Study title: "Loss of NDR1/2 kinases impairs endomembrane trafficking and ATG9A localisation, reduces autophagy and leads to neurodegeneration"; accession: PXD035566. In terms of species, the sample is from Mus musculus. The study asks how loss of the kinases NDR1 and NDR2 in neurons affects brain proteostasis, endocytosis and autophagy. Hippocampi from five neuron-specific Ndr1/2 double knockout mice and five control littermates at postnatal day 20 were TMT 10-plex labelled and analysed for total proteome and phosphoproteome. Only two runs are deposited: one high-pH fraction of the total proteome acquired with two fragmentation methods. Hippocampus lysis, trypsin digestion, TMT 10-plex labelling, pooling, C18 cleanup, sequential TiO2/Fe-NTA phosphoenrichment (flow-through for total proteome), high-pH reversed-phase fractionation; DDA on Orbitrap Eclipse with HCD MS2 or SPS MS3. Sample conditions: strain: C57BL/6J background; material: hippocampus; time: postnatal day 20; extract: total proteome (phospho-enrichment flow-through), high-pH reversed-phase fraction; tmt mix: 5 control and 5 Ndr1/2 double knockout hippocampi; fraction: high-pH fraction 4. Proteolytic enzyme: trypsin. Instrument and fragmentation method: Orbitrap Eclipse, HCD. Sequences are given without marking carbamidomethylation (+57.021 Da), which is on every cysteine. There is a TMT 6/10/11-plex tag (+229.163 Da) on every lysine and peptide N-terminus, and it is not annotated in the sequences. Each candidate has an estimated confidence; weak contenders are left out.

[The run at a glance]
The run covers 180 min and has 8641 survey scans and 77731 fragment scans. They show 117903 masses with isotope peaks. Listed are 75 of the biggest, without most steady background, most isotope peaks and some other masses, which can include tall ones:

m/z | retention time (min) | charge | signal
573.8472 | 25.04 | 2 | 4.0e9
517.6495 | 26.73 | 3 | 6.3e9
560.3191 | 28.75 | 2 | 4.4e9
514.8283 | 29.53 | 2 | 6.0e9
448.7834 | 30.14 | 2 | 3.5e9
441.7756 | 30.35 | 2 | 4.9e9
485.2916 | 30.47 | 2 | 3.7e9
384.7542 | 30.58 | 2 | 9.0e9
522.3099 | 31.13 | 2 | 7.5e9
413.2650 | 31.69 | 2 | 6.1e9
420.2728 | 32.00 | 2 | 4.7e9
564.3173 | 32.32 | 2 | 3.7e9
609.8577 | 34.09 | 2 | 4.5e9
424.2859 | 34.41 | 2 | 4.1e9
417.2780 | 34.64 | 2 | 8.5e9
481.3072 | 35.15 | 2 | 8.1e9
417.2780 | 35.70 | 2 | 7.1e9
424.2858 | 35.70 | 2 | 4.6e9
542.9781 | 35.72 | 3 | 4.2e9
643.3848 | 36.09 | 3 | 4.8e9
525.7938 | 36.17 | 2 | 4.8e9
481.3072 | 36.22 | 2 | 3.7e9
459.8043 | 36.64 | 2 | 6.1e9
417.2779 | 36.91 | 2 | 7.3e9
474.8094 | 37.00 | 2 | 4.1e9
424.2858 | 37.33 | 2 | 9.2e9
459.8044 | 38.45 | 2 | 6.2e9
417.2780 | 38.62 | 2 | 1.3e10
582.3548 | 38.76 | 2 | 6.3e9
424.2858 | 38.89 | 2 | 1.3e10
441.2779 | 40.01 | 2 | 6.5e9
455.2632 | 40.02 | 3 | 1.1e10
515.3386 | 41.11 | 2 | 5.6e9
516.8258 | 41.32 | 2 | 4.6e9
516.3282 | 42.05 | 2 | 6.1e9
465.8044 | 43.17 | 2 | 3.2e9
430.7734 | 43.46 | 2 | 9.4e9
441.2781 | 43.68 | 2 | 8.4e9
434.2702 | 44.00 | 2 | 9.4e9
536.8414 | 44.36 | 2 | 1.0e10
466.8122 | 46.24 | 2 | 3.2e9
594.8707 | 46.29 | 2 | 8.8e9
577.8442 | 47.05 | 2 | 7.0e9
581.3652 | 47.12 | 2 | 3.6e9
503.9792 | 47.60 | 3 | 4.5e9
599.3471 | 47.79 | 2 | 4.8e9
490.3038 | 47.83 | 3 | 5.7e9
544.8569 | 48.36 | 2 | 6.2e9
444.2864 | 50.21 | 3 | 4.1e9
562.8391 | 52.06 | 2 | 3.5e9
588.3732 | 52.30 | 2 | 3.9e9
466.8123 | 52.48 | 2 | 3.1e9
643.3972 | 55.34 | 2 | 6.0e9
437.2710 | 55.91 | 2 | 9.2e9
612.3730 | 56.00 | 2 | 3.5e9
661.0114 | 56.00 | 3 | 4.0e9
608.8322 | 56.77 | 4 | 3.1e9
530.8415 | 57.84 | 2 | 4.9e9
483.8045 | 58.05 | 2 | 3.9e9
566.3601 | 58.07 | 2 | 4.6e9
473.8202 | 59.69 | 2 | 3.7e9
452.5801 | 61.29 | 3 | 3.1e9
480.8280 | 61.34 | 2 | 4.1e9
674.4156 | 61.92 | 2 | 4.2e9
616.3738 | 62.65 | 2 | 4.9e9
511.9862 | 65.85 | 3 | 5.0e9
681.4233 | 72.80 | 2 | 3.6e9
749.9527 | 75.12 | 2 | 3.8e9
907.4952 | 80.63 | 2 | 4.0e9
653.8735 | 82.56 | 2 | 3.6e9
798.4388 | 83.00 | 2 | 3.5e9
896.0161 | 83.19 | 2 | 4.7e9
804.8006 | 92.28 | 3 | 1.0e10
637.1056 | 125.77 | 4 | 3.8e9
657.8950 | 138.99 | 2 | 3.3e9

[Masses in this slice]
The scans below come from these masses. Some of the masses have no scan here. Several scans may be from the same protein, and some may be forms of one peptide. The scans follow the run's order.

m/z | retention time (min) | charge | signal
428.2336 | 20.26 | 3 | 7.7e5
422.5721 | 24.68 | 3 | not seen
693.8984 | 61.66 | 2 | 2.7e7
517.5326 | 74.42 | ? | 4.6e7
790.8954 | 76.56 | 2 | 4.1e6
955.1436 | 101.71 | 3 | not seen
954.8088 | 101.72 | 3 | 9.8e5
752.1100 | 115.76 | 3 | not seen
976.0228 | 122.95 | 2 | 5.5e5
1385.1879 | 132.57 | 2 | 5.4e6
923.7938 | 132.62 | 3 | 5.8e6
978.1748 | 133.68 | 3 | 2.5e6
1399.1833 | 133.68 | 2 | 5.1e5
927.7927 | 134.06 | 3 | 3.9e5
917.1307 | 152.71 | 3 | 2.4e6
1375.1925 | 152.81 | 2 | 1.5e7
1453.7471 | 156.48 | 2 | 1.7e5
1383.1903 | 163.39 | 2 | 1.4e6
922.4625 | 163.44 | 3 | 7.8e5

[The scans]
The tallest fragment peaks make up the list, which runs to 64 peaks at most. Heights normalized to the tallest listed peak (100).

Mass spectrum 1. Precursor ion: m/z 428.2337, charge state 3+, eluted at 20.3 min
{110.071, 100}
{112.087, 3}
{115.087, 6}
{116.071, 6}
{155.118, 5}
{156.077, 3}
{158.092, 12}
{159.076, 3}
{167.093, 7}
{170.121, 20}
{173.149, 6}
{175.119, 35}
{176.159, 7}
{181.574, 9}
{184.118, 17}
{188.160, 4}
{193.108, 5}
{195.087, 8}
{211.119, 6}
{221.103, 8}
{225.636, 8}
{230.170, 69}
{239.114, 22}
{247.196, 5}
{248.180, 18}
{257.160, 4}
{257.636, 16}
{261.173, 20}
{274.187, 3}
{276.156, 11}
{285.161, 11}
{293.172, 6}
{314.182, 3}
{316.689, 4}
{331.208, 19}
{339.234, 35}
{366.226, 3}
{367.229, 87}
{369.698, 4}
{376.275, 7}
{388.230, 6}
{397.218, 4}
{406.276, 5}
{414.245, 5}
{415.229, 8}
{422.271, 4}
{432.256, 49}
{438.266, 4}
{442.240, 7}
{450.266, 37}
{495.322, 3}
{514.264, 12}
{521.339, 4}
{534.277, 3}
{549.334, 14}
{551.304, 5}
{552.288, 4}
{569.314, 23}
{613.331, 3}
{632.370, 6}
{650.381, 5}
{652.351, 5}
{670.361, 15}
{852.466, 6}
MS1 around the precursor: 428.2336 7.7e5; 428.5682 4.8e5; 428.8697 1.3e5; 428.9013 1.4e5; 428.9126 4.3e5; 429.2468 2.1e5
Proposed sequence: HM(ox)VTHTGVR
Est. probability: 0.99
Fragment ions:
  175.119 y1 +R
  274.187 y2 +V
  331.208 y3 +G
  432.256 y4 +T
  569.314 y5 +H
  285.161 y5++
  670.361 y6 +T
  367.229 b1 +H
  184.118 b1++
  514.264 b2 +M(ox)
  257.636 b2++
  613.331 b3 +V
  158.092 y1-NH3
  257.160 y2-NH3
  314.182 y3-NH3
  414.245 y4-H2O
  415.229 y4-NH3
  551.304 y5-H2O
  552.288 y5-NH3
  276.156 y5-H2O++
  652.351 y6-H2O
  852.466 y8-CH4SO
  450.266 b2-CH4SO
  549.334 b3-CH4SO
  650.381 b4-CH4SO
  339.234 a1
  159.076 TG internal
  211.119 TH-CO internal
  221.103 TH-H2O internal
  239.114 TH internal
  110.071 Imm-H
  112.087 Imm-R-NH3
  230.170 tag ion

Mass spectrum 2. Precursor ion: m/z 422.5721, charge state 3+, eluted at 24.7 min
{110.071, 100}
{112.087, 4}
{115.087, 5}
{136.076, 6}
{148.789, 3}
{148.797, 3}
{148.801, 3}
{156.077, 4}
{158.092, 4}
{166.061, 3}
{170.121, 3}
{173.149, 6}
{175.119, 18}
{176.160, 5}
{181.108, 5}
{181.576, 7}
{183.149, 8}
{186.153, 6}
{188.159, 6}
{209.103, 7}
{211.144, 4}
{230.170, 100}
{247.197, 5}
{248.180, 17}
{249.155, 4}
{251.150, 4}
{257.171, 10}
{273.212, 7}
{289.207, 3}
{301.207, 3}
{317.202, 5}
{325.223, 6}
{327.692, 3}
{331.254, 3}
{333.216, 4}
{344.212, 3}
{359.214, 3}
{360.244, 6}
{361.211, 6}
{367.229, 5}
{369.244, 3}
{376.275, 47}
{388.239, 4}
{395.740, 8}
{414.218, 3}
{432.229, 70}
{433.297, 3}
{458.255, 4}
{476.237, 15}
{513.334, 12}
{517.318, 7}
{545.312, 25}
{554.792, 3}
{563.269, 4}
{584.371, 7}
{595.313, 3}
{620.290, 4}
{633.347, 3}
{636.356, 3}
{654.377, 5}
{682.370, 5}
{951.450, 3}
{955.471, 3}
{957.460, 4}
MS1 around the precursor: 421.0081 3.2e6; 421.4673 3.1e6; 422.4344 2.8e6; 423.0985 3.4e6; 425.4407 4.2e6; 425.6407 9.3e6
Proposed sequence: MDSGNKR
Est. probability: 0.90
Fragment ions:
  175.119 y1 +R
  395.740 y5++
  361.211 b1 +M
  476.237 b2 +D
  563.269 b3 +S
  620.290 b4 +G
  158.092 y1-NH3
  333.216 a1
  112.087 Imm-R-NH3
  230.170 tag ion

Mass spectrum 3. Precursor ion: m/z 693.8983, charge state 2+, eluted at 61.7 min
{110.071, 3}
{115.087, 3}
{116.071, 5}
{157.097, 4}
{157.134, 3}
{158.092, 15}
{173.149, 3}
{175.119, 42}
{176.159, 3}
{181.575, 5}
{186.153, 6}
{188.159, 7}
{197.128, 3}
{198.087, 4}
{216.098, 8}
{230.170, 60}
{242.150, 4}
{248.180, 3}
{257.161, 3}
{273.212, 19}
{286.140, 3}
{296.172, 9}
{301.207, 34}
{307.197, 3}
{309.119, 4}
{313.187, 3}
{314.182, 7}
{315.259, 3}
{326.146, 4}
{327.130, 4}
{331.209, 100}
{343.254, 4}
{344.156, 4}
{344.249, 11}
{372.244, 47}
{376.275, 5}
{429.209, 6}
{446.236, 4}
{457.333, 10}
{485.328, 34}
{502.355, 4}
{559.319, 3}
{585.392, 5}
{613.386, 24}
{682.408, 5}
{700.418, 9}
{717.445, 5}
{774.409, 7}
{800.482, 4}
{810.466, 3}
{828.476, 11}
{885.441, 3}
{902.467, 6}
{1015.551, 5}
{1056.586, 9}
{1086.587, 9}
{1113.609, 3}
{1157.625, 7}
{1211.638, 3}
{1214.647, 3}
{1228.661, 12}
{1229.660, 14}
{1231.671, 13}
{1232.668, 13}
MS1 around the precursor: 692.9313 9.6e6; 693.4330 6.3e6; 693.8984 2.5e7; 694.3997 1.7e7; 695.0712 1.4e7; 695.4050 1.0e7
Proposed sequence: AAIQSQLDGVR
Est. probability: 0.99
Fragment ions:
  175.119 y1 +R
  331.209 y3 +GV
  446.236 y4 +D
  559.319 y5 +L
  774.409 y7 +SQ
  902.467 y8 +Q
  1015.551 y9 +I
  1086.587 y10 +A
  301.207 b1 +A
  372.244 b2 +A
  485.328 b3 +I
  613.386 b4 +Q
  700.418 b5 +S
  828.476 b6 +Q
  1056.586 b8 +LD
  1113.609 b9 +G
  158.092 y1-NH3
  257.161 y2-NH3
  314.182 y3-NH3
  429.209 y4-NH3
  885.441 y8-NH3
  682.408 b5-H2O
  810.466 b6-H2O
  273.212 a1
  344.249 a2
  457.333 a3
  585.392 a4
  800.482 a6
  157.097 GV internal
  198.087 QS-H2O internal
  216.098 QS internal
  242.150 IQ internal
  286.140 LDG internal
  313.187 AIQ internal
  326.146 QSQ-H2O internal
  344.156 QSQ internal
  230.170 tag ion

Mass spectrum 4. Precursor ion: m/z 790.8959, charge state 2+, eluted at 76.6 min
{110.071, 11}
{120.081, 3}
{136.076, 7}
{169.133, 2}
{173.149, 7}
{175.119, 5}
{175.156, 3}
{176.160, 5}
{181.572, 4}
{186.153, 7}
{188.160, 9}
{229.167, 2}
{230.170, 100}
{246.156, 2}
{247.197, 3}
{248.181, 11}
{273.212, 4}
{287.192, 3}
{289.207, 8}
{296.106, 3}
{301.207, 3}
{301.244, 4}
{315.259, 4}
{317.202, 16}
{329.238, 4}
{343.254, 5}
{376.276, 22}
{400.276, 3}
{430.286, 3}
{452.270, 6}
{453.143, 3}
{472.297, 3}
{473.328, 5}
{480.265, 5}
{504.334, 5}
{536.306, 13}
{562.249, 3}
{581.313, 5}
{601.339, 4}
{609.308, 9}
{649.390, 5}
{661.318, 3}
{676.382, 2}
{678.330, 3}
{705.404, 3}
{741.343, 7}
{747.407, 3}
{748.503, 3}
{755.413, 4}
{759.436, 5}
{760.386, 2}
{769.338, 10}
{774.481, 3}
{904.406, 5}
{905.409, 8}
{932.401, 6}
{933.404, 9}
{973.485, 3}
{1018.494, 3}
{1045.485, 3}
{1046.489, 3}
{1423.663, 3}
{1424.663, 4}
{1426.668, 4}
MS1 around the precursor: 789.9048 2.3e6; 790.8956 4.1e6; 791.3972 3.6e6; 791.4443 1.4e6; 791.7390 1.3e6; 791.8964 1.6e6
Proposed sequence: SYECYICK
Est. probability: 0.99
Fragment ions:
  376.276 y1 +K
  536.306 y2 +C
  649.390 y3 +I
  317.202 b1 +S
  480.265 b2 +Y
  609.308 b3 +E
  769.338 b4 +C
  932.401 b5 +Y
  1045.485 b6 +I
  289.207 a1
  452.270 a2
  581.313 a3
  741.343 a4
  904.406 a5
  453.143 YEC internal
  136.076 Imm-Y
  230.170 tag ion

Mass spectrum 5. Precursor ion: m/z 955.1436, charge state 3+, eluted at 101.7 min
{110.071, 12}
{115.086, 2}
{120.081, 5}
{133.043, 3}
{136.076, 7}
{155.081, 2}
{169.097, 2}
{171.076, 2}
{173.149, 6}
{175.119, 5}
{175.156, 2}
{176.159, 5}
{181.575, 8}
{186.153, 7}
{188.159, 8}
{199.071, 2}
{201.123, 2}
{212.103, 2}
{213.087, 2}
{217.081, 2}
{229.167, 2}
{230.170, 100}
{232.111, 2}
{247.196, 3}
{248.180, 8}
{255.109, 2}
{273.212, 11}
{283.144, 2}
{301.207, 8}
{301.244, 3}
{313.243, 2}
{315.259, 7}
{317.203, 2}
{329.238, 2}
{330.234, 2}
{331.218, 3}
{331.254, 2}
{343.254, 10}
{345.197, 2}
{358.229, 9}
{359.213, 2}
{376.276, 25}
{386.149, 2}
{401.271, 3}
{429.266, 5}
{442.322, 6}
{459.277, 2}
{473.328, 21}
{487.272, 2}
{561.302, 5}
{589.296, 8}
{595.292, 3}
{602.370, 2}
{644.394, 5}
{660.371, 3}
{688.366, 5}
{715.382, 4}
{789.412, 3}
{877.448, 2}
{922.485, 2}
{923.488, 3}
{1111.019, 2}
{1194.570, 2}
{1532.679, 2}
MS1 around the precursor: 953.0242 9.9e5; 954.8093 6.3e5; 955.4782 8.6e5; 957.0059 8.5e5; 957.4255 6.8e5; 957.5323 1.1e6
Proposed sequence: AGACVTSESTVMRDVFYDGNPK picked at isotope +1
Est. probability: 0.90
Fragment ions:
  376.276 y1 +K
  473.328 y2 +P
  644.394 y4 +GN
  922.485 y6 +YD
  301.207 b1 +A
  358.229 b2 +G
  429.266 b3 +A
  589.296 b4 +C
  688.366 b5 +V
  789.412 b6 +T
  877.448 y13-NH3++
  273.212 a1
  330.234 a2
  401.271 a3
  561.302 a4
  660.371 a5
  120.081 Imm-F
  133.043 Imm-C(cam)
  136.076 Imm-Y
  230.170 tag ion
  923.488 y6 13C

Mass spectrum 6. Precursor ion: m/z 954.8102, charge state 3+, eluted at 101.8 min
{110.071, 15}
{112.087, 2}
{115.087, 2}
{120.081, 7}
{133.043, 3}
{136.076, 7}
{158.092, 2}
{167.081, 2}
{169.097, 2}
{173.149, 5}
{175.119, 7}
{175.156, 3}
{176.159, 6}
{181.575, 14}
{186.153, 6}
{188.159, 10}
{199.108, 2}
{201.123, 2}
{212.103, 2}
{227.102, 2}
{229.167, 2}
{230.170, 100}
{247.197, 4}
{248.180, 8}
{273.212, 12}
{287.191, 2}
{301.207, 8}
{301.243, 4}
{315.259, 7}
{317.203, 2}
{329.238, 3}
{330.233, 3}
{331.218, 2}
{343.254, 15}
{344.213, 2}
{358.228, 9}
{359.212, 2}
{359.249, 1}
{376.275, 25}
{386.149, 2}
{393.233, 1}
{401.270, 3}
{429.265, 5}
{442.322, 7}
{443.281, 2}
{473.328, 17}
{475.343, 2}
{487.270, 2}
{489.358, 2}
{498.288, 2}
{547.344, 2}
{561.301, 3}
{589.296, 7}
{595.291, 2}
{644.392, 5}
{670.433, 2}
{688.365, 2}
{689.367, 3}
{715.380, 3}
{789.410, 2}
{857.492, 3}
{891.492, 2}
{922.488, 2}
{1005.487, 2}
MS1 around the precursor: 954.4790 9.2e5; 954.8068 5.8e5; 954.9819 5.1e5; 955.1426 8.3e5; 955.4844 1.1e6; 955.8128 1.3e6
Proposed sequence: AGACVTSESTVMRDVFYDGNPK
Est. probability: 0.99
Fragment ions:
  376.275 y1 +K
  473.328 y2 +P
  644.392 y4 +GN
  922.488 y6 +YD
  301.207 b1 +A
  358.228 b2 +G
  429.265 b3 +A
  589.296 b4 +C
  688.365 b5 +V
  789.410 b6 +T
  1005.487 b8 +SE
  359.249 y1-NH3
  273.212 a1
  330.233 a2
  401.270 a3
  561.301 a4
  112.087 Imm-R-NH3
  120.081 Imm-F
  133.043 Imm-C(cam)
  136.076 Imm-Y
  230.170 tag ion

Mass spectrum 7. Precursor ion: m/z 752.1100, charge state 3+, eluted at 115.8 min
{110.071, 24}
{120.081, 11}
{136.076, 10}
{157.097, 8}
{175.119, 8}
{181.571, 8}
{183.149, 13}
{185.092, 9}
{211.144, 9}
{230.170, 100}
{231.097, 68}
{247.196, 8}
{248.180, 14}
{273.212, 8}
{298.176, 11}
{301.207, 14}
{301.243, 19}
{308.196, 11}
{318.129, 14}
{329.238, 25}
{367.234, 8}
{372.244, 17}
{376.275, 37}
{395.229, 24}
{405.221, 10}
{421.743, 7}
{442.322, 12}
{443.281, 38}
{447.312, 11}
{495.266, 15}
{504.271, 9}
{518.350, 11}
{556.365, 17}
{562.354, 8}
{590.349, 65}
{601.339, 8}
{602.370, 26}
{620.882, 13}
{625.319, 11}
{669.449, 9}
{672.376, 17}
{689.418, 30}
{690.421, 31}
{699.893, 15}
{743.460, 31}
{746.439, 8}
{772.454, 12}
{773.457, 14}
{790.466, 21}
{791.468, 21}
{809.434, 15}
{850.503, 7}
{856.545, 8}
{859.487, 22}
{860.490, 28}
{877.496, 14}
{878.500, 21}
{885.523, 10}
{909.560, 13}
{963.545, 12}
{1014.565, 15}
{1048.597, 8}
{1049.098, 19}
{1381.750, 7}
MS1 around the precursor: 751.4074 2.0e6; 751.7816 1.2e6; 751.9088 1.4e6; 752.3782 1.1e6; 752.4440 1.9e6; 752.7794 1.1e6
Proposed sequence: VLNLSEELRDIPQAAK
Est. probability: 0.99
Fragment ions:
  376.275 y1 +K
  447.312 y2 +A
  518.350 y3 +A
  743.460 y5 +PQ
  856.545 y6 +I
  620.882 y9++ +LRD
  963.545 y15++
  329.238 b1 +V
  442.322 b2 +L
  556.365 b3 +N
  669.449 b4 +L
  885.523 b6 +SE
  1014.565 b7 +E
  699.893 b10++ +LRD
  1381.750 b10-NH3
  301.243 a1
  746.439 p-NH3+++
  230.170 tag ion

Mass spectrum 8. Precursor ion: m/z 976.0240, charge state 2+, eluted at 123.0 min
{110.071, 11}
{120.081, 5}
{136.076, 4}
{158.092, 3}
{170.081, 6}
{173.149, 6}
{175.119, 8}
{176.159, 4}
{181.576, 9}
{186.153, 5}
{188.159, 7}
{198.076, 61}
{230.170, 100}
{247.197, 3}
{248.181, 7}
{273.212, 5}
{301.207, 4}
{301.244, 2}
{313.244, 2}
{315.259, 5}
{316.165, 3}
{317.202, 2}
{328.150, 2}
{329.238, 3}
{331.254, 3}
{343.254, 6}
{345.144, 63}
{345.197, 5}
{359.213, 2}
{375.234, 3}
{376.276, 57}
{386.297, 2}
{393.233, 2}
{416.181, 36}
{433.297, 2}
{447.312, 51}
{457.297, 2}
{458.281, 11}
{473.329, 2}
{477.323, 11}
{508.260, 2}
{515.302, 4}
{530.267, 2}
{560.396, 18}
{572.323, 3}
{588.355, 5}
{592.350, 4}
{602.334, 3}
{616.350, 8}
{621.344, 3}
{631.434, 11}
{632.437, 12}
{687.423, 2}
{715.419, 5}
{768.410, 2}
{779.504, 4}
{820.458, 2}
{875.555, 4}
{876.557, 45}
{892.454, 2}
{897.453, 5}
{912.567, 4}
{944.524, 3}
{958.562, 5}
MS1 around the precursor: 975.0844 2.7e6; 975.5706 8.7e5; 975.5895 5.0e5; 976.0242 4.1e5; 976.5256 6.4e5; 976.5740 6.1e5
Proposed sequence: LDGTVWTEIDDTK
Est. probability: 0.99
Fragment ions:
  376.276 y1 +K
  477.323 y2 +T
  592.350 y3 +D
  820.458 y5 +ID
  343.254 b1 +L
  458.281 b2 +D
  515.302 b3 +G
  616.350 b4 +T
  715.419 b5 +V
  315.259 a1
  588.355 a4
  687.423 a5
  230.170 tag ion

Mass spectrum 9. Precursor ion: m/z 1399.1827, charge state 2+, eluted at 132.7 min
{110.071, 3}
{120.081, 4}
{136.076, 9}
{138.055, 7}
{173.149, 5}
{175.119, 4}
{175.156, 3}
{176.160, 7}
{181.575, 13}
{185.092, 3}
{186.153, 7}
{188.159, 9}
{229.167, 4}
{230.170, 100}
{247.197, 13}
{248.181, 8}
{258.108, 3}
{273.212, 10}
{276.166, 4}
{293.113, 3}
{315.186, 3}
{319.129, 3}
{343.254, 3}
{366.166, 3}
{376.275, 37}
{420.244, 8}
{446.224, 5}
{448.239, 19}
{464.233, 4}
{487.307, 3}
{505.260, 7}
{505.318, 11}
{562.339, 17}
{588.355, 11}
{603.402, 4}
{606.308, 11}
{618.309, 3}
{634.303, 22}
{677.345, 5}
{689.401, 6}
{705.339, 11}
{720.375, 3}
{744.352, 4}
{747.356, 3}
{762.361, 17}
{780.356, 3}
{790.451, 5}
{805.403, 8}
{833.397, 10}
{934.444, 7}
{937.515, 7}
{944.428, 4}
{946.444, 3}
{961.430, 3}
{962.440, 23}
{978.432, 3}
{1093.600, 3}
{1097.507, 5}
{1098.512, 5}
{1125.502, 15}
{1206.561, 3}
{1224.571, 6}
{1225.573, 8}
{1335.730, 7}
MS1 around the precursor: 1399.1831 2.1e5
Proposed sequence: W(diox)GEAGAEYVVESTGVFTTM(ox)EK
Est. probability: 0.90
Fragment ions:
  376.275 y1 +K
  505.318 y2 +E
  448.239 b1 +W(diox)
  505.260 b2 +G
  634.303 b3 +E
  705.339 b4 +A
  762.361 b5 +G
  833.397 b6 +A
  962.440 b7 +E
  1125.502 b8 +Y
  1224.571 b9 +V
  487.307 y2-H2O
  588.355 y3-CH4SO
  689.401 y4-CH4SO
  790.451 y5-CH4SO
  937.515 y6-CH4SO
  1093.600 y8-CH4SO
  744.352 b5-H2O
  944.428 b7-H2O
  1206.561 b9-H2O
  420.244 a1
  606.308 a3
  677.345 a4
  805.403 a6
  934.444 a7
  1097.507 a8
  258.108 GEA internal
  120.081 Imm-F
  136.076 Imm-Y
  230.170 tag ion
  1098.512 a8 13C
  1225.573 b9 13C

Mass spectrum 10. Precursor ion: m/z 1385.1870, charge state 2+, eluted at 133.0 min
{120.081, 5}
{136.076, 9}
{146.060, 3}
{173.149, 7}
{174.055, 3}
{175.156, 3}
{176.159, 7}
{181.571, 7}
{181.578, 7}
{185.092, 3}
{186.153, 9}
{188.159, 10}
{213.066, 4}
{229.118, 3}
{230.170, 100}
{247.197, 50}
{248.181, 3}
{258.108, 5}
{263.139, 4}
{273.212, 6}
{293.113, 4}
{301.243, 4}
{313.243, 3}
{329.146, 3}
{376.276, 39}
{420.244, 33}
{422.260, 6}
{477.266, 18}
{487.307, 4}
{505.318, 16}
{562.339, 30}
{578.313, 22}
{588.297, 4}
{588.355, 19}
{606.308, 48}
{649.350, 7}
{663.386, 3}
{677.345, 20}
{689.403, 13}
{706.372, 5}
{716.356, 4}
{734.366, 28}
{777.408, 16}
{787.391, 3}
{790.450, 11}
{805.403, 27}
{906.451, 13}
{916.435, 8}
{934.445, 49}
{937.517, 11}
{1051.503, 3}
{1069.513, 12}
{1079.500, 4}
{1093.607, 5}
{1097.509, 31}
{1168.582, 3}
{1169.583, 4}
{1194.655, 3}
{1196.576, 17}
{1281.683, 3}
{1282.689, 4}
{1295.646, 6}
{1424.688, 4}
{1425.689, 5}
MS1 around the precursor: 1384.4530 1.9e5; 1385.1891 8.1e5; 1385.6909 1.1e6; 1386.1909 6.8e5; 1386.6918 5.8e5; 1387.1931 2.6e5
Relative to scan 9, this peptide measures about 27.99 Da lighter. The peaks in common include that scan's y1 and y2. Shifted by that mass: scan 9's b1 to 420.244, b2 to 477.266, b3 to 606.308, b4 to 677.345, b5 to 734.366.
Proposed sequence: W(kyn)GEAGAEYVVESTGVFTTM(ox)EK
Est. probability: 0.90
Fragment ions:
  376.276 y1 +K
  505.318 y2 +E
  420.244 b1 +W(kyn)
  477.266 b2 +G
  606.308 b3 +E
  677.345 b4 +A
  734.366 b5 +G
  805.403 b6 +A
  934.445 b7 +E
  1097.509 b8 +Y
  1196.576 b9 +V
  1295.646 b10 +V
  1424.688 b11 +E
  487.307 y2-H2O
  588.355 y3-CH4SO
  689.403 y4-CH4SO
  790.450 y5-CH4SO
  937.517 y6-CH4SO
  1093.607 y8-CH4SO
  1194.655 y9-CH4SO
  1281.683 y10-CH4SO
  588.297 b3-H2O
  716.356 b5-H2O
  916.435 b7-H2O
  1079.500 b8-H2O
  578.313 a3
  649.350 a4
  706.372 a5
  777.408 a6
  906.451 a7
  1069.513 a8
  1168.582 a9
  229.118 VE internal
  258.108 GEA internal
  263.139 YV internal
  293.113 EY internal
  329.146 EAGA internal
  120.081 Imm-F
  136.076 Imm-Y
  230.170 tag ion
  1169.583 a9 13C
  1282.689 y10-CH4SO 13C
  1425.689 b11 13C

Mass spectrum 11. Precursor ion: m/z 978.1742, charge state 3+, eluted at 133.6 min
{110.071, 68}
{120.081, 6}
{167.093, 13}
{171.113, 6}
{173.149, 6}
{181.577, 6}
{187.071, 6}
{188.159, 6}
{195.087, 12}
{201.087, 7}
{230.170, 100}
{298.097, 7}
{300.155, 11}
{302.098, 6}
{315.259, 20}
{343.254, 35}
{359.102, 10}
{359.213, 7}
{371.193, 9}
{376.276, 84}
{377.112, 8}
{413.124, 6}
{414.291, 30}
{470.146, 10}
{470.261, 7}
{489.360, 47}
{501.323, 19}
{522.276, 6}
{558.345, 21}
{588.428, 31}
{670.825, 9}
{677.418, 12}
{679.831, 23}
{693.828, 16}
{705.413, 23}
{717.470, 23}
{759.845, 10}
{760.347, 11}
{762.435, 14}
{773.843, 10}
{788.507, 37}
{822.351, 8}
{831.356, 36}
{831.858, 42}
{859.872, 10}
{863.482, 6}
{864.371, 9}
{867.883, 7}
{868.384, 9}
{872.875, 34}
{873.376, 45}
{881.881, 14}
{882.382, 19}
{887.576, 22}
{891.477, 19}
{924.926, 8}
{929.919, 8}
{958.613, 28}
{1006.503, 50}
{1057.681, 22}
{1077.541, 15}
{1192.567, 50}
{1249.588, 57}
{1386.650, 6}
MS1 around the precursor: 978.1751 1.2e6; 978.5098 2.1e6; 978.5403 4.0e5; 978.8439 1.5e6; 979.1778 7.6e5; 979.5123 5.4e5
Proposed sequence: LASGFGEDADGHCDTIVAVAEVIK
Est. probability: 0.99
Fragment ions:
  376.276 y1 +K
  489.360 y2 +I
  588.428 y3 +V
  717.470 y4 +E
  788.507 y5 +A
  887.576 y6 +V
  958.613 y7 +A
  1057.681 y8 +V
  343.254 b1 +L
  414.291 b2 +A
  501.323 b3 +S
  558.345 b4 +G
  705.413 b5 +F
  762.435 b6 +G
  891.477 b7 +E
  1006.503 b8 +D
  1077.541 b9 +A
  1192.567 b10 +D
  1249.588 b11 +G
  1386.650 b12 +H
  693.828 b12++
  773.843 b13++ +C
  831.356 b14++ +D
  881.881 b15++ +T
  822.351 b14-H2O++
  872.875 b15-H2O++
  315.259 a1
  677.418 a5
  863.482 a7
  167.093 GH-CO internal
  171.113 VA internal
  187.071 GE internal
  195.087 GH internal
  201.087 AE internal
  298.097 HC internal
  300.155 VAE internal
  302.098 GED internal
  359.102 CDT-H2O internal
  371.193 AVAE internal
  377.112 CDT internal
  413.124 HCD internal
  470.146 DGHC internal
  110.071 Imm-H
  120.081 Imm-F
  230.170 tag ion
  831.858 b14++ 13C
  873.376 b15-H2O++ 13C
  882.382 b15++ 13C

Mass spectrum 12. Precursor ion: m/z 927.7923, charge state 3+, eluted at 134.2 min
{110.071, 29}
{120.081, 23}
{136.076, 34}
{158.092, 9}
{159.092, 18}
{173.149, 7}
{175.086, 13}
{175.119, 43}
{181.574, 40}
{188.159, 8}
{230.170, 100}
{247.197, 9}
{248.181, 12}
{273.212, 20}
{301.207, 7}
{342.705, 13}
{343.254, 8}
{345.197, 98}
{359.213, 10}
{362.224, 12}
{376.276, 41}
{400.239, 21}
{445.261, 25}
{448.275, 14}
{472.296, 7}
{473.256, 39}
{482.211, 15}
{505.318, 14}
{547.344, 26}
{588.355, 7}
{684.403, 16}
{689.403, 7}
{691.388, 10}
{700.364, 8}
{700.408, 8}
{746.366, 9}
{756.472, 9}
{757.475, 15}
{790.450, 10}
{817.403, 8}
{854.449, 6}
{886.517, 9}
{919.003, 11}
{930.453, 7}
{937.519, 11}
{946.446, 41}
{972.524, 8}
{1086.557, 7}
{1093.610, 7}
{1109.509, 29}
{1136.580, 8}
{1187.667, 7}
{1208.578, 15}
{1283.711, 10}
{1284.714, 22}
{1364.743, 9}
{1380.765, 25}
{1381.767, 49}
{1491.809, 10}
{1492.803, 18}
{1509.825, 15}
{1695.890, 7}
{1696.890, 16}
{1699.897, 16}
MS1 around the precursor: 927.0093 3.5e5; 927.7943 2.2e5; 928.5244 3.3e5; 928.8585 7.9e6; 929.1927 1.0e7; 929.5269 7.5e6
Proposed sequence: W(ox)GEAGAEYVVESTGVFTTM(ox)EK
Est. probability: 0.35
Fragment ions:
  376.276 y1 +K
  505.318 y2 +E
  854.449 y5 +TTM(ox)
  746.366 b5
  817.403 b6 +A
  946.446 b7 +E
  1109.509 b8 +Y
  1208.578 b9 +V
  588.355 y3-CH4SO
  689.403 y4-CH4SO
  790.450 y5-CH4SO
  937.519 y6-CH4SO
  1093.610 y8-CH4SO
  120.081 Imm-F
  136.076 Imm-Y
  159.092 Imm-W
  230.170 tag ion

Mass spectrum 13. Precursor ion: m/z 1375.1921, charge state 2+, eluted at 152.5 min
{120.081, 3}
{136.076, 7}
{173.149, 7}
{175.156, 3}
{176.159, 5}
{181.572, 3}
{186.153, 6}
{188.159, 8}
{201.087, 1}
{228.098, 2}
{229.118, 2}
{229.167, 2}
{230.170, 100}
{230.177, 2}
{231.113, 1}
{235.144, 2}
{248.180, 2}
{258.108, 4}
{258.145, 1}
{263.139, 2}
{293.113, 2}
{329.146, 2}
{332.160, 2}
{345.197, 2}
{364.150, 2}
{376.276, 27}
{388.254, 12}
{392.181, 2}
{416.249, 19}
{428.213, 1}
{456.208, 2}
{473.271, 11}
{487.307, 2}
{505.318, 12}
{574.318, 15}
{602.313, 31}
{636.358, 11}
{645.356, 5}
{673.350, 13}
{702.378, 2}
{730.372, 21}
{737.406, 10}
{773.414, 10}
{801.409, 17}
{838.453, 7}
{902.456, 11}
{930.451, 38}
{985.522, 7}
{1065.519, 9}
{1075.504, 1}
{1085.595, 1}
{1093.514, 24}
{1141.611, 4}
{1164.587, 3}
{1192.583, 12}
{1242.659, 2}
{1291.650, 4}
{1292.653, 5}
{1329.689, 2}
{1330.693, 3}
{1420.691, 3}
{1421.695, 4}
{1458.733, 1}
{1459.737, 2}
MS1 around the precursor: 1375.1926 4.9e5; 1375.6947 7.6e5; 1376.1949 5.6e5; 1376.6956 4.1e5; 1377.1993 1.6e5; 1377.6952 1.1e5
Proposed sequence: WGEAGAEYVVESTGVFTTMEK
Est. probability: 0.99
Fragment ions:
  376.276 y1 +K
  505.318 y2 +E
  636.358 y3 +M
  737.406 y4 +T
  838.453 y5 +T
  985.522 y6 +F
  1141.611 y8 +GV
  1242.659 y9 +T
  1329.689 y10 +S
  1458.733 y11 +E
  416.249 b1 +W
  473.271 b2 +G
  602.313 b3 +E
  673.350 b4 +A
  730.372 b5 +G
  801.409 b6 +A
  930.451 b7 +E
  1093.514 b8 +Y
  1192.583 b9 +V
  1291.650 b10 +V
  1420.691 b11 +E
  487.307 y2-H2O
  1075.504 b8-H2O
  388.254 a1
  574.318 a3
  645.356 a4
  702.378 a5
  773.414 a6
  902.456 a7
  1065.519 a8
  1164.587 a9
  201.087 EA internal
  229.118 VE internal
  235.144 YV-CO internal
  258.108 GEA internal
  258.145 TGV internal
  263.139 YV internal
  293.113 EY internal
  329.146 EAGA internal
  364.150 AEY internal
  392.181 EYV internal
  120.081 Imm-F
  136.076 Imm-Y
  230.170 tag ion
  1292.653 b10 13C
  1330.693 y10 13C
  1421.695 b11 13C
  1459.737 y11 13C

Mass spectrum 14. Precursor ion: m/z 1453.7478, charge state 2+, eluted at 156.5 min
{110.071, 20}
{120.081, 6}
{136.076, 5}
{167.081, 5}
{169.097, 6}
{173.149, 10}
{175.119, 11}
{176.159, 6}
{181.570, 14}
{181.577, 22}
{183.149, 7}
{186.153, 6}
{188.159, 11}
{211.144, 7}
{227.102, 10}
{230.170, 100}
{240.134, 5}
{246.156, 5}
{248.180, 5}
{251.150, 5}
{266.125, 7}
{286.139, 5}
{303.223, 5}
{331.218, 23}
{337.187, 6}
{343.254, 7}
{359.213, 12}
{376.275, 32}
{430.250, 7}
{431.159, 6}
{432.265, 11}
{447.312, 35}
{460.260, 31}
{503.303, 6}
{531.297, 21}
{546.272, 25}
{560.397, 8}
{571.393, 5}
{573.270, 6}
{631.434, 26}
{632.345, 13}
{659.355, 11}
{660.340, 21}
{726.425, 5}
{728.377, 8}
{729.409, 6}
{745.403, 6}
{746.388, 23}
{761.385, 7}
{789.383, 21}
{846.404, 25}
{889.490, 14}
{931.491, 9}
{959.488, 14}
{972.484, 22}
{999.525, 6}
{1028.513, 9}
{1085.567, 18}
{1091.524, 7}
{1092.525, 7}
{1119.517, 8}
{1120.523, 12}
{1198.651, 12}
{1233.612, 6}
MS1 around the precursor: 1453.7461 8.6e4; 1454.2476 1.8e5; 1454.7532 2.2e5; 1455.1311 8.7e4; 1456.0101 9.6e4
Proposed sequence: TEAEEGLCLSQPSMDGILDAIAK
Est. probability: 0.99
Fragment ions:
  376.275 y1 +K
  447.312 y2 +A
  560.397 y3 +I
  631.434 y4 +A
  331.218 b1 +T
  460.260 b2 +E
  531.297 b3 +A
  660.340 b4 +E
  789.383 b5 +E
  846.404 b6 +G
  959.488 b7 +L
  1119.517 b8 +C
  303.223 a1
  432.265 a2
  503.303 a3
  632.345 a4
  761.385 a5
  931.491 a7
  1091.524 a8
  286.139 DGI internal
  431.159 PSMD internal
  230.170 tag ion
  1092.525 a8 13C

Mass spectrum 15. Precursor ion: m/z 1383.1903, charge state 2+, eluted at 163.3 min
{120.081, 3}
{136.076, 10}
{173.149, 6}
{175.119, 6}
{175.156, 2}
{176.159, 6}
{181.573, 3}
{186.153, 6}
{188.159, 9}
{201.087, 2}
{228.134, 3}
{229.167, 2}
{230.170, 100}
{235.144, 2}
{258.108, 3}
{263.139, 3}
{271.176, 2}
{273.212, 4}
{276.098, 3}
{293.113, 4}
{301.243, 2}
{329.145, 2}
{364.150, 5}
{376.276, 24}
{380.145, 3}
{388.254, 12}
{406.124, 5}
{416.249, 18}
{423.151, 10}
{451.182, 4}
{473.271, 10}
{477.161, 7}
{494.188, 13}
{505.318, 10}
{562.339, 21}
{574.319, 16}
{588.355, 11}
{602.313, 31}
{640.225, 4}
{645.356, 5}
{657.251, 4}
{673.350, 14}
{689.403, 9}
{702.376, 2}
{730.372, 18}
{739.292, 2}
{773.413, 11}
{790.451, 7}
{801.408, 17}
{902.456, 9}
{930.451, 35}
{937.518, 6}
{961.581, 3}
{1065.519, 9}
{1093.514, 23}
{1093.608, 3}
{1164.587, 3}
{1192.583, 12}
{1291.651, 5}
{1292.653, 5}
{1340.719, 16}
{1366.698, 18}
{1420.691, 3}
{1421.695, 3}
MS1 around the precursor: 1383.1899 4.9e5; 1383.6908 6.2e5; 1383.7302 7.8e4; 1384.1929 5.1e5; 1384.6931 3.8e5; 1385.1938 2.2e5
Compared with scan 10, this peptide measures about 3.99 Da lighter. The peaks in common include scan 10's y1 and y2. Moved by the same mass: that scan's b1 to 416.249, b2 to 473.271, b3 to 602.313, b4 to 673.350, b5 to 730.372.
Proposed sequence: WGEAGAEYVVESTGVFTTM(ox)EK
Est. probability: 0.99
Fragment ions:
  376.276 y1 +K
  505.318 y2 +E
  416.249 b1 +W
  473.271 b2 +G
  602.313 b3 +E
  673.350 b4 +A
  730.372 b5 +G
  801.408 b6 +A
  930.451 b7 +E
  1093.514 b8 +Y
  1192.583 b9 +V
  1291.651 b10 +V
  1420.691 b11 +E
  588.355 y3-CH4SO
  689.403 y4-CH4SO
  790.451 y5-CH4SO
  937.518 y6-CH4SO
  1093.608 y8-CH4SO
  388.254 a1
  574.319 a3
  645.356 a4
  702.376 a5
  773.413 a6
  902.456 a7
  1065.519 a8
  1164.587 a9
  201.087 EA internal
  235.144 YV-CO internal
  258.108 GEA internal
  263.139 YV internal
  293.113 EY internal
  329.145 EAGA internal
  364.150 AEY internal
  120.081 Imm-F
  136.076 Imm-Y
  230.170 tag ion
  1292.653 b10 13C
  1421.695 b11 13C

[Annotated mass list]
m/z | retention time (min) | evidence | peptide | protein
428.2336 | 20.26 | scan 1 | HM(ox)VTHTGVR | Zbtb20 (or a close relative)
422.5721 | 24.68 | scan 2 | MDSGNKR | Exoc3
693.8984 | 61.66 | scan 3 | AAIQSQLDGVR | Exoc3
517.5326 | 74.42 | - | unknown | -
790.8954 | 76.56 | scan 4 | SYECYICK | Zbtb20
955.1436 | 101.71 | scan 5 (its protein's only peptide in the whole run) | AGACVTSESTVMRDVFYDGNPK picked at isotope +1 | Selenoo (rests on one peptide)
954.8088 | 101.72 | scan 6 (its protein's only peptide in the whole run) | AGACVTSESTVMRDVFYDGNPK | Selenoo (rests on one peptide)
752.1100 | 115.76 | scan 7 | VLNLSEELRDIPQAAK | Daam1
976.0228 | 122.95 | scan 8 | LDGTVWTEIDDTK | Daam1
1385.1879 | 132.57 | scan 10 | W(kyn)GEAGAEYVVESTGVFTTM(ox)EK | Gapdh
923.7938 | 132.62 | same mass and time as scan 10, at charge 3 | W(kyn)GEAGAEYVVESTGVFTTM(ox)EK | Gapdh
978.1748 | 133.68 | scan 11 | LASGFGEDADGHCDTIVAVAEVIK | Exoc3
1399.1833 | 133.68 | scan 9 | W(diox)GEAGAEYVVESTGVFTTM(ox)EK | Gapdh
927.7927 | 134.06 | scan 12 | W(ox)GEAGAEYVVESTGVFTTM(ox)EK (only a guess) | Gapdh, if the peptide is right
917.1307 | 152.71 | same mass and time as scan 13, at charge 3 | WGEAGAEYVVESTGVFTTMEK | Gapdh
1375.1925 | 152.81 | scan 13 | WGEAGAEYVVESTGVFTTMEK | Gapdh
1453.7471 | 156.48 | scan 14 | TEAEEGLCLSQPSMDGILDAIAK | Exoc3
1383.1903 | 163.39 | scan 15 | WGEAGAEYVVESTGVFTTM(ox)EK | Gapdh
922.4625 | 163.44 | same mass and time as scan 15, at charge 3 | WGEAGAEYVVESTGVFTTM(ox)EK | Gapdh

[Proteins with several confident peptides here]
- Scans 1 and 4: 2 peptides of Zinc finger and BTB domain-containing protein 20 (Zbtb20, Q8K0L9). These scans cover residues 624-632 and 661-668 of its 741 residues. 1 of the peptides could also come from a close relative.
- Scans 2, 3, 11 and 14: 4 peptides of Exocyst complex component 3 (Exoc3, Q6KAR6). These scans cover residues 59-69, 172-178, 524-546 and 654-677 of its 755 residues.
- Scans 7 and 8: 2 peptides of Disheveled-associated activator of morphogenesis 1 (Daam1, Q8BPM0). These scans cover residues 623-635 and 870-885 of its 1077 residues.